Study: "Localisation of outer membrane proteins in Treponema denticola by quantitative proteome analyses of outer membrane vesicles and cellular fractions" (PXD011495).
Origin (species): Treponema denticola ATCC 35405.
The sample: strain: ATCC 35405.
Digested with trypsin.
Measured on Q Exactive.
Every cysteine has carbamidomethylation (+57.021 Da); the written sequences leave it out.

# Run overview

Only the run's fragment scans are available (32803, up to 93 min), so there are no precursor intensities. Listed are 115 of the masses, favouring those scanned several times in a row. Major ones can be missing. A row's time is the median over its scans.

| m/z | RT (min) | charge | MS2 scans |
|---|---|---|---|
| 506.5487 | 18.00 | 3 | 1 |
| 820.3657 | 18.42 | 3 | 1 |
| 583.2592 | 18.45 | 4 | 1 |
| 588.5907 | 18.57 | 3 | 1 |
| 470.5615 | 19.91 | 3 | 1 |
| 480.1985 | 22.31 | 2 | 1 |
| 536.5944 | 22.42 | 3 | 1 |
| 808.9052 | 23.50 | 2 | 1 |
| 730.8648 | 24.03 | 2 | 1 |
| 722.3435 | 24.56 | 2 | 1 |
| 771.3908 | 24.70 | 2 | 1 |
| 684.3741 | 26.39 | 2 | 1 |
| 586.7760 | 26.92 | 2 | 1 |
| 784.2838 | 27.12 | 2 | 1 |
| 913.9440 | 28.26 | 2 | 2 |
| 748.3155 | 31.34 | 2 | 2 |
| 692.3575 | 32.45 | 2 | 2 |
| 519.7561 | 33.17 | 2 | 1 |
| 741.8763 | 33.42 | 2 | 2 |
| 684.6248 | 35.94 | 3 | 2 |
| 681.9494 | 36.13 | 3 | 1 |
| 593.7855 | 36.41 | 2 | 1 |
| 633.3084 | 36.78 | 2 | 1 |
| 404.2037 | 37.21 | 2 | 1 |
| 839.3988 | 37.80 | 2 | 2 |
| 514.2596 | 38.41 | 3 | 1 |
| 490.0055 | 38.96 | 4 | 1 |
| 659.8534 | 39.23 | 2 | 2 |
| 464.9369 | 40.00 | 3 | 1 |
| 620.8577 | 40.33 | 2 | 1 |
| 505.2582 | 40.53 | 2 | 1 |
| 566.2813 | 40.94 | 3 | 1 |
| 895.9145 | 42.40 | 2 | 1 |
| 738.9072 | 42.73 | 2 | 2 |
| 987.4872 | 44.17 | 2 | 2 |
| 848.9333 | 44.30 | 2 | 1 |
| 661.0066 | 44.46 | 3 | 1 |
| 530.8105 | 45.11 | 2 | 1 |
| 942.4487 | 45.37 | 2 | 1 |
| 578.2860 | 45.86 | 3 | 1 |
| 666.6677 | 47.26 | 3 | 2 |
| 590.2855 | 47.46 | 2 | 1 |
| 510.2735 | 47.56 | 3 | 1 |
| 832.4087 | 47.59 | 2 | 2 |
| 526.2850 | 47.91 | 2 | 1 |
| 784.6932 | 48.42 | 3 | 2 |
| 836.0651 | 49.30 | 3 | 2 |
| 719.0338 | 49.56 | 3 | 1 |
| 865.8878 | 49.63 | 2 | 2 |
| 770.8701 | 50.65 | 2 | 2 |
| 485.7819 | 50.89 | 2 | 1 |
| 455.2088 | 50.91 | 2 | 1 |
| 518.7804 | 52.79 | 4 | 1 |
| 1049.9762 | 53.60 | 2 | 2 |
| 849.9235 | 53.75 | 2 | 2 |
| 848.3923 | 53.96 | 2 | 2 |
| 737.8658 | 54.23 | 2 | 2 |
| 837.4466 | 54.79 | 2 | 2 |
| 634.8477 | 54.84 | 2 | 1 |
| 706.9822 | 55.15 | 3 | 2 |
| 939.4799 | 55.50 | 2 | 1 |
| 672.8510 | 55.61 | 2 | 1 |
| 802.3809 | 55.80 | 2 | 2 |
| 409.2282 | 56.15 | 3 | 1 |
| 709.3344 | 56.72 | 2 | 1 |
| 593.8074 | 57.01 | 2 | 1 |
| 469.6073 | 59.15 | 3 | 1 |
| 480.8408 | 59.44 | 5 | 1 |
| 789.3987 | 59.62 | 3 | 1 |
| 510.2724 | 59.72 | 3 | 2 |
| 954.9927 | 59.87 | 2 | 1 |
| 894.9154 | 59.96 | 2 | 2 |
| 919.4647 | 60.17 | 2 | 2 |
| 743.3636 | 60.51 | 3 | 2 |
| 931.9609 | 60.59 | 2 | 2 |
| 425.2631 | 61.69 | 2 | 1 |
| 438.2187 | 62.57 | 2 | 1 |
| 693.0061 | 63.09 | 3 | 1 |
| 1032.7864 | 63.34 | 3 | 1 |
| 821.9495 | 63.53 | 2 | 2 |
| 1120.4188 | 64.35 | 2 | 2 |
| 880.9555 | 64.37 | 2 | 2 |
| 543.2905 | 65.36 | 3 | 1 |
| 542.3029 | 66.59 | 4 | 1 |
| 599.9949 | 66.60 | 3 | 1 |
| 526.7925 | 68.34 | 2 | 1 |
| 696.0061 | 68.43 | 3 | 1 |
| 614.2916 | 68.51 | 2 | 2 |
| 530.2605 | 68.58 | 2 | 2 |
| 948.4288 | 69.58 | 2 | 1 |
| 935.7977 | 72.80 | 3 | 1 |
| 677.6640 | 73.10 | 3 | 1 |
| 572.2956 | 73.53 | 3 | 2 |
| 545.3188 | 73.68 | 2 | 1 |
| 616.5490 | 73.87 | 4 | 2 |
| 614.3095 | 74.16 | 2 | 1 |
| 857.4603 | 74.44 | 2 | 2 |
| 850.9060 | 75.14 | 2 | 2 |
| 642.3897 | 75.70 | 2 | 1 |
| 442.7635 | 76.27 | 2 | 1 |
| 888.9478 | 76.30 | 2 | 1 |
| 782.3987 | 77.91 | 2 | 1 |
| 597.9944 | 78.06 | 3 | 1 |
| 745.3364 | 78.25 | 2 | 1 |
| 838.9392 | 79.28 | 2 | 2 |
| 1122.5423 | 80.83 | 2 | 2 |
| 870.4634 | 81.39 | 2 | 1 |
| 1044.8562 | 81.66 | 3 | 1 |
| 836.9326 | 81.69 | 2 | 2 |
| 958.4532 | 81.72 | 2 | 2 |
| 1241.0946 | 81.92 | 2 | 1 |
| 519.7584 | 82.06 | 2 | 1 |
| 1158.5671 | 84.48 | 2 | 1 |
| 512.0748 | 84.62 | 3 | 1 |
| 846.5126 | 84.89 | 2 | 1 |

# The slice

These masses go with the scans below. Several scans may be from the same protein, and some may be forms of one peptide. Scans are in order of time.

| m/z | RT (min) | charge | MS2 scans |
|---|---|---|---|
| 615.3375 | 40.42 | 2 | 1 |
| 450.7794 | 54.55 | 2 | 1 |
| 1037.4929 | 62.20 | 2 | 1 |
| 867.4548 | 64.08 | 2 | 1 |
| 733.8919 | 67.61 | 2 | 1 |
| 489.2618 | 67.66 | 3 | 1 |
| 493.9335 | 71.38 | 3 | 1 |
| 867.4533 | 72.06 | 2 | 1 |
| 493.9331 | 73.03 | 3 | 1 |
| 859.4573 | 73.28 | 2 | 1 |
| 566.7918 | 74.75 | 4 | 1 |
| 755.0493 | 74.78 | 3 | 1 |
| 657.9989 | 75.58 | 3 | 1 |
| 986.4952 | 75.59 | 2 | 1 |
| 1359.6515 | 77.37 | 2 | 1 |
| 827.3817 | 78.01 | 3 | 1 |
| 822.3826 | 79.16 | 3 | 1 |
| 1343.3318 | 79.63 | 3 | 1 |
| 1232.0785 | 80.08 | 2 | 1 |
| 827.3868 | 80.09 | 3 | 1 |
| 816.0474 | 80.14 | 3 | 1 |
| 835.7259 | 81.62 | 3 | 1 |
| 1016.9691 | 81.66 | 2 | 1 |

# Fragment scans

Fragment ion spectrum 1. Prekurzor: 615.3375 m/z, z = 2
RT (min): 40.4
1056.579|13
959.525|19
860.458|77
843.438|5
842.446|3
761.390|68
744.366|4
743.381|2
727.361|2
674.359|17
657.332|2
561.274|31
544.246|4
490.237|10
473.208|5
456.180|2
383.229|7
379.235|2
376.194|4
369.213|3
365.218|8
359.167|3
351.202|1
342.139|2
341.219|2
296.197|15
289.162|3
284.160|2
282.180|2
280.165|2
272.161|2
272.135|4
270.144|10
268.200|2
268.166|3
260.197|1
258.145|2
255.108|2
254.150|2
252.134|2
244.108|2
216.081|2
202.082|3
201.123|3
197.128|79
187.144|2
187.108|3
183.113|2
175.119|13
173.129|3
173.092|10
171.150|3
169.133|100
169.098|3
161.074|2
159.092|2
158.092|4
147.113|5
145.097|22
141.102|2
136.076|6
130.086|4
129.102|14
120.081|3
Top hit: TAPVVSIANSNR with an M+1 precursor
Probability correct: 99%
From: Conserved domain protein (TDE_1664, Q73M46)
Ion assignments:
141.102	int(AP-CO)
145.097	a2
158.092	y1-NH3
169.098	int(AP)
169.133	int(PV-CO)
173.092	b2
173.129	int(SI-CO)
175.119	y1
183.113	int(SI-H2O)
187.108	int(VS)
197.128	int(PV)
201.123	int(SI)
202.082	int(NS)
252.134	b3-H2O
254.150	int(SIA-H2O)
268.166	int(APV)
270.144	b3
272.135	y2-NH3
272.161	int(SIA)
289.162	y2
296.197	int(PVV)
341.219	a4
351.202	b4-H2O
359.167	y3-NH3
369.213	b4
376.194	y3
383.229	int(PVVS)
473.208	y4-NH3
490.237	y4
544.246	y5-NH3
561.274	y5
657.332	y6-NH3
674.359	y6
743.381	y7-H2O
744.366	y7-NH3
761.390	y7
842.446	y8-H2O
843.438	y8-NH3
860.458	y8
959.525	y9
1056.579	y10

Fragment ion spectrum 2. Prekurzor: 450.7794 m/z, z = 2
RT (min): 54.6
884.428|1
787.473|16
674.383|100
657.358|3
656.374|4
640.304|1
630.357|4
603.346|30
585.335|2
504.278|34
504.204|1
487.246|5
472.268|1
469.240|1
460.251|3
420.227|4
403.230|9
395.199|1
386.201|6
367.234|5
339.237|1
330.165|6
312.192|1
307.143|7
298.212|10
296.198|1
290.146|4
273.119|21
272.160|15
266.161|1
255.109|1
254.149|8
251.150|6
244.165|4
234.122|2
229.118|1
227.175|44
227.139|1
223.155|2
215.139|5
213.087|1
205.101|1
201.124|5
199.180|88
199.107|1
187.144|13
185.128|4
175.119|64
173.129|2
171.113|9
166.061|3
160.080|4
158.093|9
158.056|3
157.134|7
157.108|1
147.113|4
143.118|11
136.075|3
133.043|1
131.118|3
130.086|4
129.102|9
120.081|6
Top hit: LLAVTIDR
Probability correct: 99%
From: Conserved domain protein (TDE_1664, Q73M46)
Ion assignments:
143.118	int(AV-CO)
157.108	y1-H2O
157.134	int(LA-CO)
158.093	y1-NH3
171.113	int(AV)
173.129	int(VT-CO)
175.119	y1
185.128	int(LA)
187.144	int(TI-CO)
199.180	a2
201.124	int(VT)
215.139	int(TI)
227.175	b2
229.118	int(ID)
254.149	int(AVT-H2O)
272.160	int(AVT)
273.119	y2-NH3
290.146	y2
298.212	b3
330.165	int(TID)
386.201	y3-NH3
403.230	y3
487.246	y4-NH3
504.278	y4
585.335	y5-H2O
603.346	y5
656.374	y6-H2O
657.358	y6-NH3
674.383	y6
787.473	y7

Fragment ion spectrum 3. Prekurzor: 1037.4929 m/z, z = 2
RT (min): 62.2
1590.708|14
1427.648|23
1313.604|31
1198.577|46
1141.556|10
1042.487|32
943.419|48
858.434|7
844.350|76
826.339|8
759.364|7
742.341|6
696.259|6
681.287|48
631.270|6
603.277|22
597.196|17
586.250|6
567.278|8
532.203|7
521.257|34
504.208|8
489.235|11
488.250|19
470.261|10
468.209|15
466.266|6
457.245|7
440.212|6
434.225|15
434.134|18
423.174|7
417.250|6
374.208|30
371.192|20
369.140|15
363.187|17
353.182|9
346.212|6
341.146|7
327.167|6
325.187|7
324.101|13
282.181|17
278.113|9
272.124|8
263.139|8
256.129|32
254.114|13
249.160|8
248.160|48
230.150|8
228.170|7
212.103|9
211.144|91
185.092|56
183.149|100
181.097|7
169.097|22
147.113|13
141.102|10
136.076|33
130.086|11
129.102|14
Top hit: TTAPLYNDGVVVYCSADTK
Probability correct: 99%
From: Conserved domain protein (TDE_1664, Q73M46)
Ion assignments:
129.102	y1-H2O
130.086	y1-NH3
136.076	imm(Y)
141.102	int(AP-CO)
147.113	y1
169.097	int(AP)
183.149	int(PL-CO)
185.092	b2-H2O
211.144	int(PL)
230.150	y2-H2O
248.160	y2
256.129	b3-H2O
263.139	int(VY)
272.124	int(DGV)
278.113	int(YN)
282.181	int(APL)
324.101	int(YC)
353.182	b4-H2O
363.187	y3
371.192	b4
374.208	int(PLY)
434.134	int(CSAD)
434.225	y4
466.266	b5-H2O
488.250	int(PLYN)
521.257	y5
603.277	int(PLYND)
681.287	y6
826.339	y7-H2O
844.350	y7
943.419	y8
1042.487	y9
1141.556	y10
1198.577	y11
1313.604	y12
1427.648	y13
1590.708	y14

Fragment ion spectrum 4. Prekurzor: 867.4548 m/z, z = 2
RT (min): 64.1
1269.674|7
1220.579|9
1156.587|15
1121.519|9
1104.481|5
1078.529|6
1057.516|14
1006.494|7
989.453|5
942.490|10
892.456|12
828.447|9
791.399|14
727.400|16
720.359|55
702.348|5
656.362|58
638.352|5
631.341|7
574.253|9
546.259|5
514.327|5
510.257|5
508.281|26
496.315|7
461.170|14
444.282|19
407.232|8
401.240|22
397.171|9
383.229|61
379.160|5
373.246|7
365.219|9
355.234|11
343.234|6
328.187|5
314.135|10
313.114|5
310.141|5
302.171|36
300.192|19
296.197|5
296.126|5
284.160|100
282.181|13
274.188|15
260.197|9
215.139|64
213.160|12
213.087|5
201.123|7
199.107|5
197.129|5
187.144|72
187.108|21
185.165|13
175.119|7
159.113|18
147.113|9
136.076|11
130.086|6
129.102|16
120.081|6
Top hit: TLSVIVDNTAPDTM(ox)IK
Probability correct: 99%
From: Conserved domain protein (TDE_1664, Q73M46)
Ion assignments:
129.102	y1-H2O
130.086	y1-NH3
147.113	y1
159.113	int(SV-CO)
185.165	int(VI-CO)
187.108	int(SV)
187.144	a2
197.129	b2-H2O
201.123	int(LS)
213.087	int(PD)
213.160	int(VI)
215.139	b2
260.197	y2
282.181	int(LSV-H2O)
284.160	b3-H2O
296.126	int(PDT-H2O)
300.192	int(LSV)
302.171	b3
314.135	int(PDT)
328.187	int(IVD)
343.234	y3-CH4SO
373.246	a4
383.229	b4-H2O
401.240	b4
407.232	y3
444.282	y4-CH4SO
461.170	int(PDTM(ox))
496.315	b5-H2O
508.281	y4
514.327	b5
574.253	int(PDTM(ox)I)
656.362	y6-CH4SO
702.348	y6-H2O
720.359	y6
727.400	y7-CH4SO
791.399	y7
828.447	y8-CH4SO
942.490	y9-CH4SO
989.453	y9-NH3
1006.494	y9
1057.516	y10-CH4SO
1104.481	y10-NH3
1121.519	y10
1156.587	y11-CH4SO
1220.579	y11
1269.674	y12-CH4SO

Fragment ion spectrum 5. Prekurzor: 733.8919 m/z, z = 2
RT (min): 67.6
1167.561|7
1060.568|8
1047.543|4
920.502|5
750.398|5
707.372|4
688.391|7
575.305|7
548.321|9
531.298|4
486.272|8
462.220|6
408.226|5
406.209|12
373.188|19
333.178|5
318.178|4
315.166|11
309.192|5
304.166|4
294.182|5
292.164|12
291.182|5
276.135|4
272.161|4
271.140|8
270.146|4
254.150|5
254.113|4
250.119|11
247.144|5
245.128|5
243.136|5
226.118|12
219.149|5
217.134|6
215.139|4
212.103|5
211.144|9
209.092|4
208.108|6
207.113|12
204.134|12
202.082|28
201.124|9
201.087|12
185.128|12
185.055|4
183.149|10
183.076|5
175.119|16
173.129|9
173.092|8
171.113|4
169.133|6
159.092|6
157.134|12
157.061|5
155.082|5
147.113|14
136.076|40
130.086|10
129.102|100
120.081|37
Top hit: YKNPFQLLEEGK with an M+1 precursor
Probability correct: 99%
From: Conserved domain protein (TDE_1664, Q73M46)
Ion assignments:
120.081	imm(F)
129.102	y1-H2O
130.086	y1-NH3
136.076	imm(Y)
147.113	y1
204.134	y2
292.164	b2
315.166	y3-H2O
333.178	y3
373.188	int(PFQ)
406.209	b3
462.220	y4
486.272	int(PFQL)
575.305	y5
688.391	y6
1060.568	y9

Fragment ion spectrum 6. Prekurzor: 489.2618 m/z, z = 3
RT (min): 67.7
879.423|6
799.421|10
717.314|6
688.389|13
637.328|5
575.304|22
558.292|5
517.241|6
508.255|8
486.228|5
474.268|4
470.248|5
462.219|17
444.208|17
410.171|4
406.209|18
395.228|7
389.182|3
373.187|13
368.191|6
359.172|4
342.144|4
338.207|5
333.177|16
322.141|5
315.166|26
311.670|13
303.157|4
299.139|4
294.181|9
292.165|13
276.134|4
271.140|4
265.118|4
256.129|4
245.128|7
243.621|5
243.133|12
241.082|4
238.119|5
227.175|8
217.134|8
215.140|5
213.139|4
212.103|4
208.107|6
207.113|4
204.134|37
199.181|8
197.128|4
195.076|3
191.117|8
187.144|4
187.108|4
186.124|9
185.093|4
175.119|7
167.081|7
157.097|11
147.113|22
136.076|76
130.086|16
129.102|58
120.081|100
Top hit: YKNPFQLLEEGK
Probability correct: 99%
From: Conserved domain protein (TDE_1664, Q73M46)
Ion assignments:
120.081	imm(F)
129.102	y1-H2O
130.086	y1-NH3
136.076	imm(Y)
147.113	y1
186.124	y2-H2O
187.108	y2-NH3
199.181	int(LL-CO)
204.134	y2
212.103	int(NP)
215.140	int(LE-CO)
217.134	int(PF-CO)
227.175	int(LL)
243.133	int(LE)
243.621	b4-NH3++
245.128	int(PF)
276.134	int(FQ)
292.165	b2
315.166	y3-H2O
333.177	y3
359.172	int(NPF)
373.187	int(PFQ)
389.182	b3-NH3
406.209	b3
444.208	y4-H2O
462.219	y4
558.292	b9-H2O++
575.304	y5
688.389	y6
799.421	y7-NH3

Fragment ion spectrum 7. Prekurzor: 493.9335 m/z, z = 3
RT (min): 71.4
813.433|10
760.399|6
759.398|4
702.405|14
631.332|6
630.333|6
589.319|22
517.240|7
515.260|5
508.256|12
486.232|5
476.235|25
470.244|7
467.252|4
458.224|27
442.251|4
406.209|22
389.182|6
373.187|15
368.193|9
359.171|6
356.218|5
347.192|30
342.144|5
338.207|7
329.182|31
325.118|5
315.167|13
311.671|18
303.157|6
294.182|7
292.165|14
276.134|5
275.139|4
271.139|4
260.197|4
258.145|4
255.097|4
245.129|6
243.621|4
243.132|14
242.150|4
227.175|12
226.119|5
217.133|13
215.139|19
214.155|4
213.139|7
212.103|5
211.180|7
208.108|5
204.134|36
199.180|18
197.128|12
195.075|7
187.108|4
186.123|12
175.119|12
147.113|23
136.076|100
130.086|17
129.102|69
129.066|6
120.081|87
Compared with scan 6, the neutral mass is about 14.02 Da heavier. Shared peaks include scan 6's b2, b3, y1 and y2. Shifted by that mass: scan 6's y3 to 347.192, y4 to 476.235, y5 to 589.319, y6 to 702.405.
Top hit: YKNPFQLLEE(me)GK
Probability correct: 85%
From: Conserved domain protein (TDE_1664, Q73M46)
Ion assignments:
120.081	imm(F)
129.102	y1-H2O
130.086	y1-NH3
136.076	imm(Y)
147.113	y1
186.123	y2-H2O
187.108	y2-NH3
199.180	int(LL-CO)
204.134	y2
212.103	int(NP)
214.155	int(QL-CO)
217.133	int(PF-CO)
227.175	int(LL)
242.150	int(QL)
243.132	b4-H2O++
243.621	b4-NH3++
245.129	int(PF)
275.139	b2-NH3
276.134	int(FQ)
292.165	b2
329.182	y3-H2O
338.207	int(LLE-H2O)
347.192	y3
356.218	int(LLE)
359.171	int(NPF)
373.187	int(PFQ)
389.182	b3-NH3
406.209	b3
458.224	y4-H2O
476.235	y4
486.232	b4-NH3
589.319	y5
702.405	y6
813.433	y7-NH3

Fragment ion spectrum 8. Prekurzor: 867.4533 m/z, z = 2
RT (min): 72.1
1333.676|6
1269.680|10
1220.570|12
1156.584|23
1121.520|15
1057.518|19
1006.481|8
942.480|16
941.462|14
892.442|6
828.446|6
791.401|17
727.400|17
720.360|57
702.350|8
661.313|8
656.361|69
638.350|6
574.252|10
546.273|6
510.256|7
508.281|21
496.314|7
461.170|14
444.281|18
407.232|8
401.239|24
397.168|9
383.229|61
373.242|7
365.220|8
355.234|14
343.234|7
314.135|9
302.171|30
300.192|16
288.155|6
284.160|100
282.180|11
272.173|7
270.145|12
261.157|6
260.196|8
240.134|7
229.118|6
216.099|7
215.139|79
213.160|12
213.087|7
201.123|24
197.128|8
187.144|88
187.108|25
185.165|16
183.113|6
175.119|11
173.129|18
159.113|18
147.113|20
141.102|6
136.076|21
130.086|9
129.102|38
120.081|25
The same precursor as scan 4, but 8 min later. The peaks in common include scan 4's y2, y3, y4, y6, y7, y9, y10 and y11.
Top hit: TLSVIVDNTAPDTM(ox)IK
Probability correct: 99%
From: Conserved domain protein (TDE_1664, Q73M46)
Ion assignments:
129.102	y1-H2O
130.086	y1-NH3
147.113	y1
159.113	int(SV-CO)
173.129	int(LS-CO)
183.113	int(LS-H2O)
185.165	int(VI-CO)
187.108	int(SV)
187.144	a2
197.128	b2-H2O
201.123	int(LS)
213.087	int(PD)
213.160	int(VI)
215.139	b2
216.099	int(NT)
260.196	y2
270.145	int(TAP)
282.180	int(LSV-H2O)
284.160	b3-H2O
300.192	int(LSV)
302.171	b3
314.135	int(PDT)
343.234	y3-CH4SO
373.242	a4
383.229	b4-H2O
401.239	b4
407.232	y3
444.281	y4-CH4SO
461.170	int(PDTM(ox))
496.314	b5-H2O
508.281	y4
574.252	int(PDTM(ox)I)
656.361	y6-CH4SO
702.350	y6-H2O
720.360	y6
727.400	y7-CH4SO
791.401	y7
828.446	y8-CH4SO
892.442	y8
1006.481	y9
1057.518	y10-CH4SO
1121.520	y10
1156.584	y11-CH4SO
1220.570	y11
1333.676	y12

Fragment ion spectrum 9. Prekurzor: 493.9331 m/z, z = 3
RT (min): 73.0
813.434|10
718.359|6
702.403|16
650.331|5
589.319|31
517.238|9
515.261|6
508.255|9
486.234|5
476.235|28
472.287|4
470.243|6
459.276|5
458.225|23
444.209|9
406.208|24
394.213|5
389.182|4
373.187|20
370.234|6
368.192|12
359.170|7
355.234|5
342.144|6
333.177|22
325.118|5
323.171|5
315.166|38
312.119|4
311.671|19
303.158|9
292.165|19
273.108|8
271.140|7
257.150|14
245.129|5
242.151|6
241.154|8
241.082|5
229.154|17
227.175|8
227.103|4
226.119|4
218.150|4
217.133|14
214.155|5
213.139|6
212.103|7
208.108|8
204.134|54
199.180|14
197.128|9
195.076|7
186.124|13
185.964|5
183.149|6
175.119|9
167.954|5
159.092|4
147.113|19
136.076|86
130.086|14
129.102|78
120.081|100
Same precursor as scan 7, but 2 min later. A modification may sit on another residue here, which would move the fragments between the two sites. The peaks in common include that scan's b2, b3, y1, y2, y4, y5 and y6.
Top hit: YKNPFQLLE(me)EGK
Probability correct: 90%
From: Conserved domain protein (TDE_1664, Q73M46)
Ion assignments:
120.081	imm(F)
129.102	y1-H2O
130.086	y1-NH3
136.076	imm(Y)
147.113	y1
186.124	y2-H2O
199.180	int(LL-CO)
204.134	y2
212.103	int(NP)
214.155	int(QL-CO)
217.133	int(PF-CO)
227.175	int(LL)
229.154	int(LE(me)-CO)
242.151	int(QL)
245.129	int(PF)
257.150	int(LE(me))
273.108	int(E(me)E)
292.165	b2
315.166	y3-H2O
333.177	y3
355.234	int(QLL)
359.170	int(NPF)
370.234	int(LLE(me))
373.187	int(PFQ)
389.182	b3-NH3
406.208	b3
458.225	y4-H2O
476.235	y4
486.234	b4-NH3
589.319	y5
650.331	b5
702.403	y6
813.434	y7-NH3

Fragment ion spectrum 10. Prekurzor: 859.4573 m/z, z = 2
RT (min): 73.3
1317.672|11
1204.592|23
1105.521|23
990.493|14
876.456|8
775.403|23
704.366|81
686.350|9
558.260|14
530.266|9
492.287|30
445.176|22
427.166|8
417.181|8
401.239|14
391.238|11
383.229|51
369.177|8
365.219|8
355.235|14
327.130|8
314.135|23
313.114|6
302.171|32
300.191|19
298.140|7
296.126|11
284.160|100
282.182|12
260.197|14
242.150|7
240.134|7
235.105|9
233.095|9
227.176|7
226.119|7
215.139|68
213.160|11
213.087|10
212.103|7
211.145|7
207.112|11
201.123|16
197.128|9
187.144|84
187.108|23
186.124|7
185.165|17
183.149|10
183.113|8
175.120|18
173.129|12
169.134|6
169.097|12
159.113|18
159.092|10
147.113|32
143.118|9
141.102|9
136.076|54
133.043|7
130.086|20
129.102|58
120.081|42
Compared with scan 8, this peptide measures about 15.99 Da lighter. Shared peaks include scan 8's b2, b3, b4, y1 and y2. Moved by the same mass: that scan's y3 to 391.238, y4 to 492.287, y6 to 704.366, y7 to 775.403, y8 to 876.456.
Top hit: TLSVIVDNTAPDTMIK
Probability correct: 99%
From: Conserved domain protein (TDE_1664, Q73M46)
Ion assignments:
129.102	y1-H2O
130.086	y1-NH3
141.102	int(AP-CO)
147.113	y1
159.113	int(SV-CO)
169.097	int(AP)
173.129	int(LS-CO)
183.113	int(LS-H2O)
185.165	int(VI-CO)
187.108	int(SV)
187.144	a2
197.128	b2-H2O
201.123	int(LS)
213.087	int(PD)
213.160	int(VI)
215.139	b2
233.095	int(TM)
260.197	y2
282.182	int(LSV-H2O)
284.160	b3-H2O
296.126	int(PDT-H2O)
300.191	int(LSV)
302.171	b3
314.135	int(PDT)
383.229	b4-H2O
391.238	y3
401.239	b4
445.176	int(PDTM)
492.287	y4
558.260	int(PDTMI)
686.350	y6-H2O
704.366	y6
775.403	y7
876.456	y8
990.493	y9
1105.521	y10
1204.592	y11
1317.672	y12

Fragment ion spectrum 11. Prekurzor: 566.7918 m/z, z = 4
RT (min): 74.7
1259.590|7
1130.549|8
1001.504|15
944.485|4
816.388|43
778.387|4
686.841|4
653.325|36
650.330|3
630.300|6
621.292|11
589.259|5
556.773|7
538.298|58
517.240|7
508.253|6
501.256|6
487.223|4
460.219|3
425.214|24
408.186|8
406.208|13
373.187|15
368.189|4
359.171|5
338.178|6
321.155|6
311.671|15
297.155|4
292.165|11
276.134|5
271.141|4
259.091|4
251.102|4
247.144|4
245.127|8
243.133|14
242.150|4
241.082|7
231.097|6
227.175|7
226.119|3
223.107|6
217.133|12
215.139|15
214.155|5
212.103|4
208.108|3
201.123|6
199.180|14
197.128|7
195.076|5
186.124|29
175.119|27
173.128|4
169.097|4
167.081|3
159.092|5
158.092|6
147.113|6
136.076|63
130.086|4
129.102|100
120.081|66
Top hit: YKNPFQLLEEGKYDISYR with an M+1 precursor
Probability correct: 99%
From: Conserved domain protein (TDE_1664, Q73M46)
Ion assignments:
120.081	imm(F)
136.076	imm(Y)
158.092	y1-NH3
173.128	int(IS-CO)
175.119	y1
186.124	int(GK)
199.180	int(LL-CO)
201.123	int(IS)
212.103	int(NP)
214.155	int(QL-CO)
215.139	int(LE-CO)
217.133	int(PF-CO)
223.107	int(SY-CO)
227.175	int(LL)
231.097	int(EE-CO)
241.082	int(EE-H2O)
242.150	int(QL)
243.133	int(LE)
245.127	int(PF)
251.102	int(SY)
259.091	int(EE)
276.134	int(FQ)
292.165	b2
321.155	y2-NH3
359.171	int(NPF)
373.187	int(PFQ)
406.208	b3
408.186	y3-NH3
425.214	y3
501.256	y8++
538.298	y4
556.773	y9-H2O++
621.292	y10-H2O++
630.300	y10++
650.330	b5
653.325	y5
686.841	y11++
778.387	b6
816.388	y6
944.485	y7
1001.504	y8
1130.549	y9
1259.590	y10

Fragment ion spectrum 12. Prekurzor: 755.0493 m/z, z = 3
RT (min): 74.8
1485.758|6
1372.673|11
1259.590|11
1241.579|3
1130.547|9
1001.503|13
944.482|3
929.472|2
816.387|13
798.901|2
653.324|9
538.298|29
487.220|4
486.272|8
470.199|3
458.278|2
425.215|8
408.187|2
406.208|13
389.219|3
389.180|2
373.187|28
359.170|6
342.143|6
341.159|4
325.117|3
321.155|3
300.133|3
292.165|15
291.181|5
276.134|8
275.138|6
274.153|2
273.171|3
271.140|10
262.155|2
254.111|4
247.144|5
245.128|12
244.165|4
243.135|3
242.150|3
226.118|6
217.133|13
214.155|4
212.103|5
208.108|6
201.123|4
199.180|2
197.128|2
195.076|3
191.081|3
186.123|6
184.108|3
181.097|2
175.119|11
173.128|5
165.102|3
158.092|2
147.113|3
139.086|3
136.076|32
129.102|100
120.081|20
Against scan 6, the neutral mass is about 797.36 Da heavier. The peaks in common include that scan's b2 and b3. Shifted by that mass: that scan's y1 to 944.482 (y7 here), y2 to 1001.503 (y8 here), y3 to 1130.547 (y9 here), y4 to 1259.590 (y10 here), y5 to 1372.673 (y11 here).
Top hit: YKNPFQLLEEGKYDISYR
Probability correct: 98%
From: Conserved domain protein (TDE_1664, Q73M46)
Ion assignments:
120.081	imm(F)
136.076	imm(Y)
158.092	y1-NH3
173.128	int(IS-CO)
175.119	y1
184.108	int(NP-CO)
186.123	int(GK)
201.123	int(IS)
212.103	int(NP)
214.155	int(QL-CO)
217.133	int(PF-CO)
242.150	int(QL)
243.135	int(LE)
245.128	int(PF)
274.153	b2-H2O
275.138	b2-NH3
276.134	int(FQ)
292.165	b2
321.155	y2-NH3
359.170	int(NPF)
373.187	int(PFQ)
389.180	b3-NH3
389.219	int(FQL)
406.208	b3
408.187	y3-NH3
425.215	y3
486.272	int(PFQL)
538.298	y4
653.324	y5
798.901	y13-NH3++
816.387	y6
929.472	y15++
944.482	y7
1001.503	y8
1130.547	y9
1241.579	y10-H2O
1259.590	y10
1372.673	y11
1485.758	y12

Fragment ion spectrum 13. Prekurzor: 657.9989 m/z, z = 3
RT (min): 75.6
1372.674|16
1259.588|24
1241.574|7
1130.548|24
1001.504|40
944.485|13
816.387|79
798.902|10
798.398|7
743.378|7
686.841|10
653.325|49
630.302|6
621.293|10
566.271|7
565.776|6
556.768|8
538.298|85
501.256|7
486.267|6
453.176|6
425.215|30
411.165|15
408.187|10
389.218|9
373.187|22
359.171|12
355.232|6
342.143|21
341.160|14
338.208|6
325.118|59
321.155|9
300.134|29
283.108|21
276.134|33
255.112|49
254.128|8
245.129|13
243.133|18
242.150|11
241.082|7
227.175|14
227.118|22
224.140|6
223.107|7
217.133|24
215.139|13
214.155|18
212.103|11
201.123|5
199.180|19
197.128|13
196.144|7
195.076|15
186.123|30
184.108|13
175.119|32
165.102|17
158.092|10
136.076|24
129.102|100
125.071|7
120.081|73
Against scan 12, the neutral mass is about 291.15 Da lighter. Recurring here: that scan's y4, y5, y6, y7, y8, y9, y10 and y11.
Top hit: NPFQLLEEGKYDISYR
Probability correct: 99%
From: Conserved domain protein (TDE_1664, Q73M46)
Ion assignments:
120.081	imm(F)
136.076	imm(Y)
158.092	y1-NH3
175.119	y1
184.108	a2
186.123	int(GK)
195.076	b2-NH3
199.180	int(LL-CO)
201.123	int(IS)
212.103	b2
214.155	int(QL-CO)
215.139	int(LE-CO)
217.133	int(PF-CO)
227.175	int(LL)
242.150	int(QL)
243.133	int(LE)
245.129	int(PF)
276.134	int(FQ)
321.155	y2-NH3
341.160	b3-H2O
342.143	b3-NH3
355.232	int(QLL)
359.171	b3
373.187	int(PFQ)
389.218	int(FQL)
408.187	y3-NH3
425.215	y3
486.267	int(PFQL)
501.256	y8++
538.298	y4
556.768	y9-H2O++
565.776	y9++
621.293	y10-H2O++
630.302	y10++
653.325	y5
686.841	y11++
743.378	y12++
798.902	y13-NH3++
816.387	y6
944.485	y7
1001.504	y8
1130.548	y9
1241.574	y10-H2O
1259.588	y10
1372.674	y11

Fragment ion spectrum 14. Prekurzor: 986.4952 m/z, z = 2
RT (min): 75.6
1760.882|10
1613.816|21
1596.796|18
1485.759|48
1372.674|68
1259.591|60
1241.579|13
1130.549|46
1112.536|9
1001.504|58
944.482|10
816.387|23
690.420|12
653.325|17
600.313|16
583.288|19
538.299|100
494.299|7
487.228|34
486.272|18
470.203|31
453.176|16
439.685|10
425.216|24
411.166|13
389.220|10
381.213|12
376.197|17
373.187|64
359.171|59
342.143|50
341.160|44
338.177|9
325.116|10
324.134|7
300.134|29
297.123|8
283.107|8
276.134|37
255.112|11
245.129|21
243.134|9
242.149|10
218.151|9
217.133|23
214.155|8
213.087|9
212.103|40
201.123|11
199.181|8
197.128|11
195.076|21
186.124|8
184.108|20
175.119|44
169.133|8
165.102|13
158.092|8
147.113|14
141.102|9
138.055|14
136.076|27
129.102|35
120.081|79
Same neutral mass as scan 13, at another charge and at about the same time. Recurring here: scan 13's y4, y5, y6, y7, y8, y9, y10 and y11.
Top hit: NPFQLLEEGKYDISYR
Probability correct: 99%
From: Conserved domain protein (TDE_1664, Q73M46)
Ion assignments:
120.081	imm(F)
136.076	imm(Y)
158.092	y1-NH3
175.119	y1
184.108	a2
186.124	int(GK)
195.076	b2-NH3
201.123	int(IS)
212.103	b2
214.155	int(QL-CO)
217.133	int(PF-CO)
242.149	int(QL)
243.134	int(LE)
245.129	int(PF)
276.134	int(FQ)
341.160	b3-H2O
342.143	b3-NH3
359.171	b3
373.187	int(PFQ)
389.220	int(FQL)
425.216	y3
470.203	b4-NH3
486.272	int(PFQL)
487.228	b4
538.299	y4
583.288	b5-NH3
600.313	b5
653.325	y5
816.387	y6
944.482	y7
1001.504	y8
1112.536	y9-H2O
1130.549	y9
1241.579	y10-H2O
1259.591	y10
1372.674	y11
1485.759	y12
1596.796	y13-NH3
1613.816	y13
1760.882	y14

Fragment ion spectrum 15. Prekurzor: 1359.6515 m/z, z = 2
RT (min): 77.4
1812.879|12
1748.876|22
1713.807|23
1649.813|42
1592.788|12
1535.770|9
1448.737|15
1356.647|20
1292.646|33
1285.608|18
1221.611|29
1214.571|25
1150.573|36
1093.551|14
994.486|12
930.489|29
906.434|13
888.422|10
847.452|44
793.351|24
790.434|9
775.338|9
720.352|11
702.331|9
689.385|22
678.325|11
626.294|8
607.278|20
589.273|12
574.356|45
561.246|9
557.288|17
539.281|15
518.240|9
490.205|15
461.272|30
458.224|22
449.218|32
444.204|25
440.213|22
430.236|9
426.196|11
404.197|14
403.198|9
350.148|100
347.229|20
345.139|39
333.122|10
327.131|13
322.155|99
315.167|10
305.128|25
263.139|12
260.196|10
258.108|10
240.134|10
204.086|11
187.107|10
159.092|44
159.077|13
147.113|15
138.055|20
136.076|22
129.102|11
Top hit: WYVSAADIVGGSGVAAGYM(ox)GTDLNSLK
Probability correct: 99%
From: Conserved domain protein (TDE_1664, Q73M46)
Ion assignments:
129.102	y1-H2O
136.076	imm(Y)
147.113	y1
159.077	int(SA)
159.092	imm(W)
187.107	int(VS)
258.108	int(AAD)
260.196	y2
263.139	int(YV)
315.167	int(LNS)
322.155	a2
345.139	int(SAAD)
347.229	y3
350.148	b2
449.218	b3
461.272	y4
518.240	b4-H2O
574.356	y5
589.273	b5-H2O
678.325	b6
689.385	y6
775.338	b7-H2O
790.434	y7
793.351	b7
847.452	y8
888.422	b8-H2O
906.434	b8
930.489	y9-CH4SO
994.486	y9
1093.551	y10-CH4SO
1150.573	y11-CH4SO
1214.571	y11
1221.611	y12-CH4SO
1285.608	y12
1292.646	y13-CH4SO
1356.647	y13
1448.737	y15-CH4SO
1535.770	y16-CH4SO
1592.788	y17-CH4SO
1649.813	y18-CH4SO
1713.807	y18
1748.876	y19-CH4SO
1812.879	y19

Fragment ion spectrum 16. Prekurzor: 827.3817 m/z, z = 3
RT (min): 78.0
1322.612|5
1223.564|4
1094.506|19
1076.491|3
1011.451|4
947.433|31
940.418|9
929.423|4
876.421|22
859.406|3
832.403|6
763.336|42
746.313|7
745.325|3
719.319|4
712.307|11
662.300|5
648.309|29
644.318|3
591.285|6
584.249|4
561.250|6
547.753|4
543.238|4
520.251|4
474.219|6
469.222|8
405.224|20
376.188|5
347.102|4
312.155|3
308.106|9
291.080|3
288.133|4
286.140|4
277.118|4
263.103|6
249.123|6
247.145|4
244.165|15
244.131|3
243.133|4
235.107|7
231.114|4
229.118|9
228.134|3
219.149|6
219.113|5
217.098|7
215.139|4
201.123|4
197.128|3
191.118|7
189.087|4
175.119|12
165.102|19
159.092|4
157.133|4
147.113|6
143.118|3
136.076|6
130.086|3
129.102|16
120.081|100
Top hit: STDKETGLDFVEFALN(deam)GADFM(ox)R
Probability correct: 95%
From: Conserved domain protein (TDE_1664, Q73M46)
Ion assignments:
120.081	imm(F)
175.119	y1
189.087	b2
191.118	int(FA-CO)
201.123	int(LD-CO)
219.113	int(FA)
219.149	int(FV-CO)
229.118	int(LD)
235.107	int(DF-CO)
244.131	int(DK)
247.145	int(FV)
249.123	int(EF-CO)
263.103	int(DF)
277.118	int(EF)
286.140	int(GLD)
376.188	int(LDF)
405.224	y3-CH4SO
469.222	y3
474.219	b9++
520.251	y4-CH4SO
543.238	b5-H2O
547.753	b10++
561.250	b5
584.249	y4
591.285	y5-CH4SO
648.309	y6-CH4SO
662.300	b6
712.307	y6
719.319	b7
763.336	y7-CH4SO
832.403	b8
876.421	y8-CH4SO
929.423	b9-H2O
940.418	y8
947.433	b9
1011.451	y9
1076.491	b10-H2O
1094.506	b10
1223.564	y11-CH4SO
1322.612	b12

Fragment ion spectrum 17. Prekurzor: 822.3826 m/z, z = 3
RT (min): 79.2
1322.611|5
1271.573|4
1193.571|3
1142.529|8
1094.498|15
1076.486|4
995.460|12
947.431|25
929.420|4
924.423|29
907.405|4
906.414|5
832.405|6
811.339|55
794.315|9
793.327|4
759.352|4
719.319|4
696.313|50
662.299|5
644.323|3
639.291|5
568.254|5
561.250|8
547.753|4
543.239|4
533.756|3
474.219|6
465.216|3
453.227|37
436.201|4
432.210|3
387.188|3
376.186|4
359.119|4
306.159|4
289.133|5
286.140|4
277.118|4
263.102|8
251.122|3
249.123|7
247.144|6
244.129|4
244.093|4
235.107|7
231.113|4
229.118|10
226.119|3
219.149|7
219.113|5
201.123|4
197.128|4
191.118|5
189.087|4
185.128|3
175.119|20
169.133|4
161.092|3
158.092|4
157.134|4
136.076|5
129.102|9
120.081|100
Top hit: STDKETGLDFVEFALN(deam)GADFMR with an M+1 precursor
Probability correct: 90%
From: Conserved domain protein (TDE_1664, Q73M46)
Ion assignments:
120.081	imm(F)
157.134	int(AL-CO)
158.092	y1-NH3
161.092	a2
175.119	y1
185.128	int(AL)
189.087	b2
191.118	int(FA-CO)
201.123	int(LD-CO)
219.113	int(FA)
219.149	int(FV-CO)
229.118	int(LD)
235.107	int(DF-CO)
244.093	int(N(deam)GA)
244.129	int(DK)
247.144	int(FV)
249.123	int(EF-CO)
263.102	int(DF)
277.118	int(EF)
286.140	int(GLD)
289.133	y2-NH3
306.159	y2
359.119	int(N(deam)GAD)
376.186	int(LDF)
387.188	int(TGLD)
432.210	b4
436.201	y3-NH3
453.227	y3
465.216	b9-H2O++
474.219	b9++
543.239	b5-H2O
547.753	b10++
561.250	b5
568.254	y4
639.291	y5
662.299	b6
696.313	y6
719.319	b7
759.352	y13++
793.327	y7-H2O
794.315	y7-NH3
811.339	y7
832.405	b8
906.414	y8-H2O
907.405	y8-NH3
924.423	y8
929.420	b9-H2O
947.431	b9
995.460	y9
1076.486	b10-H2O
1094.498	b10
1142.529	y10
1193.571	b11
1271.573	y11
1322.611	b12

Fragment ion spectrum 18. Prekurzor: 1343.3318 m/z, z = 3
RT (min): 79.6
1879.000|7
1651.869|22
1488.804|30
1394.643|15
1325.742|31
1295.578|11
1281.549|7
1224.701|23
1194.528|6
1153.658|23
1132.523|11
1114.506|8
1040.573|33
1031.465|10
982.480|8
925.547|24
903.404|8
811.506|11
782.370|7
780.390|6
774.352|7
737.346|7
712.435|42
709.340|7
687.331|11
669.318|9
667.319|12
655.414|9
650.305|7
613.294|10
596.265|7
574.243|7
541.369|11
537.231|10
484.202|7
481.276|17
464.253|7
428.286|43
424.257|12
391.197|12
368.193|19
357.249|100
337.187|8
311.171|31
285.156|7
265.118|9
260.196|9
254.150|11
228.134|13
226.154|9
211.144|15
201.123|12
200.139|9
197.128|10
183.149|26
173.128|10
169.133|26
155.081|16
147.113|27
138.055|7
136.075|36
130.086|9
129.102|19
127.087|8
Top hit: ISGN(deam)GKESEQTYVSLDGEGPVNLYYTAIDNVGNLAPIK with an M+1 precursor
Probability correct: 90%
From: Conserved domain protein (TDE_1664, Q73M46)
Ion assignments:
127.087	int(GP-CO)
129.102	y1-H2O
130.086	y1-NH3
136.075	imm(Y)
147.113	y1
155.081	int(GP)
169.133	int(PV-CO)
173.128	a2
183.149	int(PI-CO)
197.128	int(PV)
200.139	int(NL-CO)
201.123	b2
211.144	int(PI)
228.134	int(NL)
254.150	int(GPV)
260.196	y2
265.118	int(TY)
285.156	int(GNL)
311.171	int(PVN)
357.249	y3
368.193	int(GPVN)
391.197	int(NLY)
424.257	int(PVNL)
428.286	y4
541.369	y5
655.414	y6
669.318	b7-H2O
687.331	b7
712.435	y7
811.506	y8
903.404	b9
925.547	y9
1031.465	b10
1040.573	y10
1114.506	b11-H2O
1153.658	y11
1224.701	y12
1295.578	b12
1325.742	y13
1394.643	b13
1488.804	y14
1651.869	y15
1879.000	y17

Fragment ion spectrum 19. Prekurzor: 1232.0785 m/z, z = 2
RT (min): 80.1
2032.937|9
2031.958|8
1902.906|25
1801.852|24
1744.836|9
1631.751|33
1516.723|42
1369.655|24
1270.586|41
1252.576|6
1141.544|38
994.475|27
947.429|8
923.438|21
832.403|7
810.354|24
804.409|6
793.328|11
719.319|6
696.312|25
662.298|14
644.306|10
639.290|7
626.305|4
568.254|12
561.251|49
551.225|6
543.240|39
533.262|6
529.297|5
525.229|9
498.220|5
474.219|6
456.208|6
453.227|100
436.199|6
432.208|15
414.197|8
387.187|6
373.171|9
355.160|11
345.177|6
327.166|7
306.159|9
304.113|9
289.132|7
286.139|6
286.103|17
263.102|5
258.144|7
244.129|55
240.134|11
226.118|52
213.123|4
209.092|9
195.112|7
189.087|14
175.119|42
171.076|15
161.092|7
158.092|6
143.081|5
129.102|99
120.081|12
Against scan 16, the neutral mass is about 16.98 Da lighter. Shared peaks include that scan's b2, b5, b6, b7, b8, b9 and y1. Shifted by that mass: scan 16's y8 to 923.438, y9 to 994.475.
Top hit: STDKETGLDFVEFALNGADFMR
Probability correct: 99%
From: Conserved domain protein (TDE_1664, Q73M46)
Ion assignments:
120.081	imm(F)
158.092	y1-NH3
161.092	a2
171.076	b2-H2O
175.119	y1
189.087	b2
240.134	int(KE-H2O)
244.129	int(DK)
258.144	int(KE)
263.102	int(DF)
286.103	b3-H2O
286.139	int(GLD)
289.132	y2-NH3
304.113	b3
306.159	y2
327.166	int(TDK-H2O)
345.177	int(TDK)
355.160	int(DKE-H2O)
373.171	int(DKE)
387.187	int(TGLD)
414.197	b4-H2O
432.208	b4
436.199	y3-NH3
453.227	y3
474.219	int(TDKE)
543.240	b5-H2O
551.225	y4-NH3
561.251	b5
568.254	y4
639.290	y5
662.298	b6
696.312	y6
719.319	b7
793.328	y7-NH3
804.409	a8
810.354	y7
832.403	b8
923.438	y8
947.429	b9
994.475	y9
1141.544	y10
1252.576	y11-H2O
1270.586	y11
1369.655	y12
1516.723	y13
1631.751	y14
1744.836	y15
1801.852	y16
1902.906	y17
2031.958	y18

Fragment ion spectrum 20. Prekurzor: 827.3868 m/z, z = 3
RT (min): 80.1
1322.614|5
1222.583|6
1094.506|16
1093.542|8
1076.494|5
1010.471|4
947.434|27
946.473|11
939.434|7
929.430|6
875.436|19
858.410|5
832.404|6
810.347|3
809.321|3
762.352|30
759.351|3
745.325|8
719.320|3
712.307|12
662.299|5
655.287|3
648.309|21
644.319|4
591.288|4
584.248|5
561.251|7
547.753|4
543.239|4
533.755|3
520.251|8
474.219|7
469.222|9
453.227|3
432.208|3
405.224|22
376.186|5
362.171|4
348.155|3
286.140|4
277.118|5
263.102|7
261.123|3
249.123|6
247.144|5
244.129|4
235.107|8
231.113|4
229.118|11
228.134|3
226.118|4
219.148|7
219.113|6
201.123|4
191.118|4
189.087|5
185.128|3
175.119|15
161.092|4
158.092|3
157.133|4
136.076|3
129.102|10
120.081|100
Top hit: STDKETGLDFVEFALNGADFM(ox)R with an M+1 precursor
Probability correct: 99%
From: Conserved domain protein (TDE_1664, Q73M46)
Ion assignments:
120.081	imm(F)
157.133	int(AL-CO)
158.092	y1-NH3
161.092	a2
175.119	y1
185.128	int(AL)
189.087	b2
191.118	int(FA-CO)
201.123	int(LD-CO)
219.113	int(FA)
219.148	int(FV-CO)
228.134	int(LN)
229.118	int(LD)
235.107	int(DF-CO)
244.129	int(DK)
247.144	int(FV)
249.123	int(EF-CO)
263.102	int(DF)
277.118	int(EF)
286.140	int(GLD)
348.155	int(EFA)
362.171	int(DFV)
376.186	int(LDF)
405.224	y3-CH4SO
432.208	b4
469.222	y3
474.219	b9++
520.251	y4-CH4SO
543.239	b5-H2O
547.753	b10++
561.251	b5
584.248	y4
591.288	y5-CH4SO
648.309	y6-CH4SO
655.287	y5
662.299	b6
712.307	y6
719.320	b7
762.352	b14-NH3++
809.321	y7-NH3
832.404	b8
875.436	y8-CH4SO
939.434	y8
946.473	y9-CH4SO
947.434	b9
1010.471	y9
1076.494	b10-H2O
1093.542	y10-CH4SO
1094.506	b10
1222.583	y11-CH4SO
1322.614	b12

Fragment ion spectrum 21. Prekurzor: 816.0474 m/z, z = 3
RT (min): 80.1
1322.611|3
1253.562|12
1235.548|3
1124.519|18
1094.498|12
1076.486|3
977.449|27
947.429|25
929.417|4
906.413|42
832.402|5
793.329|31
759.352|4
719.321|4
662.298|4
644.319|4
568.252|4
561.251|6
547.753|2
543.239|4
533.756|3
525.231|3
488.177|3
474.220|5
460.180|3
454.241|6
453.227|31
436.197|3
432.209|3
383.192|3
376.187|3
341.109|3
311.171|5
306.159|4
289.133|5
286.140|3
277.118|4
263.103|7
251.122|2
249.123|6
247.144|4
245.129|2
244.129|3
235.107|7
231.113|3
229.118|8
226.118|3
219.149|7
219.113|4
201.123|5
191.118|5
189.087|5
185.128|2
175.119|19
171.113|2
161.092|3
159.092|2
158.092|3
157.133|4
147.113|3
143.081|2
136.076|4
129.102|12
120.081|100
Relative to scan 19, the neutral mass is about 17.02 Da lighter. The peaks in common include scan 19's b6, b7, b8, b9, y1, y2, y3 and y4. Moved by the same mass: scan 19's y7 to 793.329, y8 to 906.413, y9 to 977.449, y10 to 1124.519, y11 to 1253.562.
Top hit: STDKETGLDFVEFALN(-nh3)GADFMR
Probability correct: 70%
From: Conserved domain protein (TDE_1664, Q73M46), if the peptide is right
Ion assignments:
120.081	imm(F)
157.133	int(AL-CO)
158.092	y1-NH3
161.092	a2
171.113	int(GL)
175.119	y1
185.128	int(AL)
189.087	b2
191.118	int(FA-CO)
201.123	int(LD-CO)
219.113	int(FA)
219.149	int(FV-CO)
229.118	int(LD)
235.107	int(DF-CO)
244.129	int(DK)
247.144	int(FV)
249.123	int(EF-CO)
263.103	int(DF)
277.118	int(EF)
286.140	int(GLD)
289.133	y2-NH3
306.159	y2
341.109	int(N(-nh3)GAD)
376.187	int(LDF)
432.209	b4
436.197	y3-NH3
453.227	y3
474.220	b9++
543.239	b5-H2O
547.753	b10++
561.251	b5
568.252	y4
662.298	b6
719.321	b7
793.329	y7
832.402	b8
906.413	y8
929.417	b9-H2O
947.429	b9
977.449	y9
1076.486	b10-H2O
1094.498	b10
1124.519	y10
1235.548	y11-H2O
1253.562	y11
1322.611	b12

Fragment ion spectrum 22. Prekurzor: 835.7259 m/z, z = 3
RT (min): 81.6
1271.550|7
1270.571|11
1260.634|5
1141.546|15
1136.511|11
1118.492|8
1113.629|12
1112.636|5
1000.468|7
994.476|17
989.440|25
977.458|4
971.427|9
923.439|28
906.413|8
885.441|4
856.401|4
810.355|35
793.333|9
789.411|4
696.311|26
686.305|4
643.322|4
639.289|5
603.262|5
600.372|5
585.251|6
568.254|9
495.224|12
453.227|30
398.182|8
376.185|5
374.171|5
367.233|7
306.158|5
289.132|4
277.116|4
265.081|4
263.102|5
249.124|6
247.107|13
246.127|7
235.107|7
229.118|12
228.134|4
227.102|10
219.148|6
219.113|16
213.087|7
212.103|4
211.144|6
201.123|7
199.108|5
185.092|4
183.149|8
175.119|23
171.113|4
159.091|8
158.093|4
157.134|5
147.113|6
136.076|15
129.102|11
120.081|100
Relative to scan 19, this peptide measures about 42.01 Da heavier. Recurring here: scan 19's y3, y4, y5, y6, y7, y8, y9 and y10. Moved by the same mass: scan 19's b5 to 603.262, b9 to 989.440.
Top hit: (ac)-STDKETGLDFVEFALNGADFMR
Probability correct: 90%
From: Conserved domain protein (TDE_1664, Q73M46)
Ion assignments:
120.081	imm(F)
158.093	y1-NH3
171.113	int(GL)
175.119	y1
201.123	int(LD-CO)
213.087	b2-H2O
219.113	int(FA)
228.134	int(LN)
229.118	int(LD)
235.107	int(DF-CO)
249.124	int(EF-CO)
263.102	int(DF)
277.116	int(EF)
289.132	y2-NH3
306.158	y2
376.185	int(LDF)
453.227	y3
495.224	b9++
568.254	y4
585.251	b5-H2O
603.262	b5
639.289	y5
686.305	b6-H2O
696.311	y6
793.333	y7-NH3
810.355	y7
856.401	b8-H2O
906.413	y8-NH3
923.439	y8
971.427	b9-H2O
977.458	y9-NH3
989.440	b9
994.476	y9
1118.492	b10-H2O
1136.511	b10
1141.546	y10

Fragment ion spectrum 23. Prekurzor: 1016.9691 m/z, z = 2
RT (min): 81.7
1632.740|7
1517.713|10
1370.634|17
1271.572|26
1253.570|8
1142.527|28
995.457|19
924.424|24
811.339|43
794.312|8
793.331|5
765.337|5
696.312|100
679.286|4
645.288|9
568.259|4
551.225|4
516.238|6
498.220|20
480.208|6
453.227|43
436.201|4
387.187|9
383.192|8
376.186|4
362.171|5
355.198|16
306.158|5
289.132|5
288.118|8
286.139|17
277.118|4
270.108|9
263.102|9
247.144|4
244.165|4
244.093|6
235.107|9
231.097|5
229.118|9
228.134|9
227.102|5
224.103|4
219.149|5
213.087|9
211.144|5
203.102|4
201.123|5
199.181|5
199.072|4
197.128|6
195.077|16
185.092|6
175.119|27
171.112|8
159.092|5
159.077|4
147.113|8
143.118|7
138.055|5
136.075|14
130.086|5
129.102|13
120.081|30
Compared with scan 19, the neutral mass is about 430.22 Da lighter. Recurring here: scan 19's y1, y2, y3, y4 and y6.
Top hit: ETGLDFVEFALN(deam)GADFMR
Probability correct: 99%
From: Conserved domain protein (TDE_1664, Q73M46)
Ion assignments:
120.081	imm(F)
143.118	int(GL-CO)
159.077	int(TG)
171.112	int(GL)
175.119	y1
201.123	int(LD-CO)
203.102	a2
213.087	b2-H2O
219.149	int(FV-CO)
229.118	int(LD)
231.097	b2
235.107	int(DF-CO)
244.093	int(N(deam)GA)
247.144	int(FV)
263.102	int(DF)
270.108	b3-H2O
277.118	int(EF)
286.139	int(GLD)
288.118	b3
289.132	y2-NH3
306.158	y2
362.171	int(DFV)
376.186	int(LDF)
383.192	b4-H2O
387.187	int(TGLD)
436.201	y3-NH3
453.227	y3
498.220	b5-H2O
551.225	y4-NH3
568.259	y4
645.288	b6-H2O
679.286	y6-NH3
696.312	y6
793.331	y7-H2O
794.312	y7-NH3
811.339	y7
924.424	y8
995.457	y9
1142.527	y10
1253.570	y11-H2O
1271.572	y11
1370.634	y12
1517.713	y13
1632.740	y14

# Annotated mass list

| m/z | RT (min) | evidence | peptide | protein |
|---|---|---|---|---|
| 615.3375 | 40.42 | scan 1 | TAPVVSIANSNR with an M+1 precursor | Conserved domain protein (Q73M46) |
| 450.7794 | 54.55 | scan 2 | LLAVTIDR | Conserved domain protein (Q73M46) |
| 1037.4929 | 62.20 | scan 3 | TTAPLYNDGVVVYCSADTK | Conserved domain protein (Q73M46) |
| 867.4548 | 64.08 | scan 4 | TLSVIVDNTAPDTM(ox)IK | Conserved domain protein (Q73M46) |
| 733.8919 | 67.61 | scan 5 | YKNPFQLLEEGK with an M+1 precursor | Conserved domain protein (Q73M46) |
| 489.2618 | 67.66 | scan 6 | YKNPFQLLEEGK | Conserved domain protein (Q73M46) |
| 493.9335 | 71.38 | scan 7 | YKNPFQLLEE(me)GK | Conserved domain protein (Q73M46) |
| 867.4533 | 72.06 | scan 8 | TLSVIVDNTAPDTM(ox)IK | Conserved domain protein (Q73M46) |
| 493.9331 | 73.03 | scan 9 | YKNPFQLLE(me)EGK | Conserved domain protein (Q73M46) |
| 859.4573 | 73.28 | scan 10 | TLSVIVDNTAPDTMIK | Conserved domain protein (Q73M46) |
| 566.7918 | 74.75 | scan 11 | YKNPFQLLEEGKYDISYR with an M+1 precursor | Conserved domain protein (Q73M46) |
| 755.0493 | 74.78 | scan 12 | YKNPFQLLEEGKYDISYR | Conserved domain protein (Q73M46) |
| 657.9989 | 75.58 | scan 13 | NPFQLLEEGKYDISYR | Conserved domain protein (Q73M46) |
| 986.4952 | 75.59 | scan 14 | NPFQLLEEGKYDISYR | Conserved domain protein (Q73M46) |
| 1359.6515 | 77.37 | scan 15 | WYVSAADIVGGSGVAAGYM(ox)GTDLNSLK | Conserved domain protein (Q73M46) |
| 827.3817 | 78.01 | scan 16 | STDKETGLDFVEFALN(deam)GADFM(ox)R | Conserved domain protein (Q73M46) |
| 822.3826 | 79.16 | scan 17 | STDKETGLDFVEFALN(deam)GADFMR with an M+1 precursor | Conserved domain protein (Q73M46) |
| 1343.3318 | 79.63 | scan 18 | ISGN(deam)GKESEQTYVSLDGEGPVNLYYTAIDNVGNLAPIK with an M+1 precursor | Conserved domain protein (Q73M46) |
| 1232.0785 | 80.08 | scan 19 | STDKETGLDFVEFALNGADFMR | Conserved domain protein (Q73M46) |
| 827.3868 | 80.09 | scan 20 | STDKETGLDFVEFALNGADFM(ox)R with an M+1 precursor | Conserved domain protein (Q73M46) |
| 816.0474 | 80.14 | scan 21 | STDKETGLDFVEFALN(-nh3)GADFMR (uncertain) | Conserved domain protein (Q73M46), if the peptide is right |
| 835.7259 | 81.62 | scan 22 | (ac)-STDKETGLDFVEFALNGADFMR | Conserved domain protein (Q73M46) |
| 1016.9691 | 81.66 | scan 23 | ETGLDFVEFALN(deam)GADFMR | Conserved domain protein (Q73M46) |

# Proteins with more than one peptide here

- Scans 1, 2, 3, 4, 5, 6, 7, 8, 9, 10, 11, 12, 13, 14, 15, 16, 17, 18, 19, 20, 22 and 23: 11 peptides of Conserved domain protein (TDE_1664, Q73M46). These scans cover residues 55-94 and 107-226 of its 346 residues. Scan 21 may belong here too.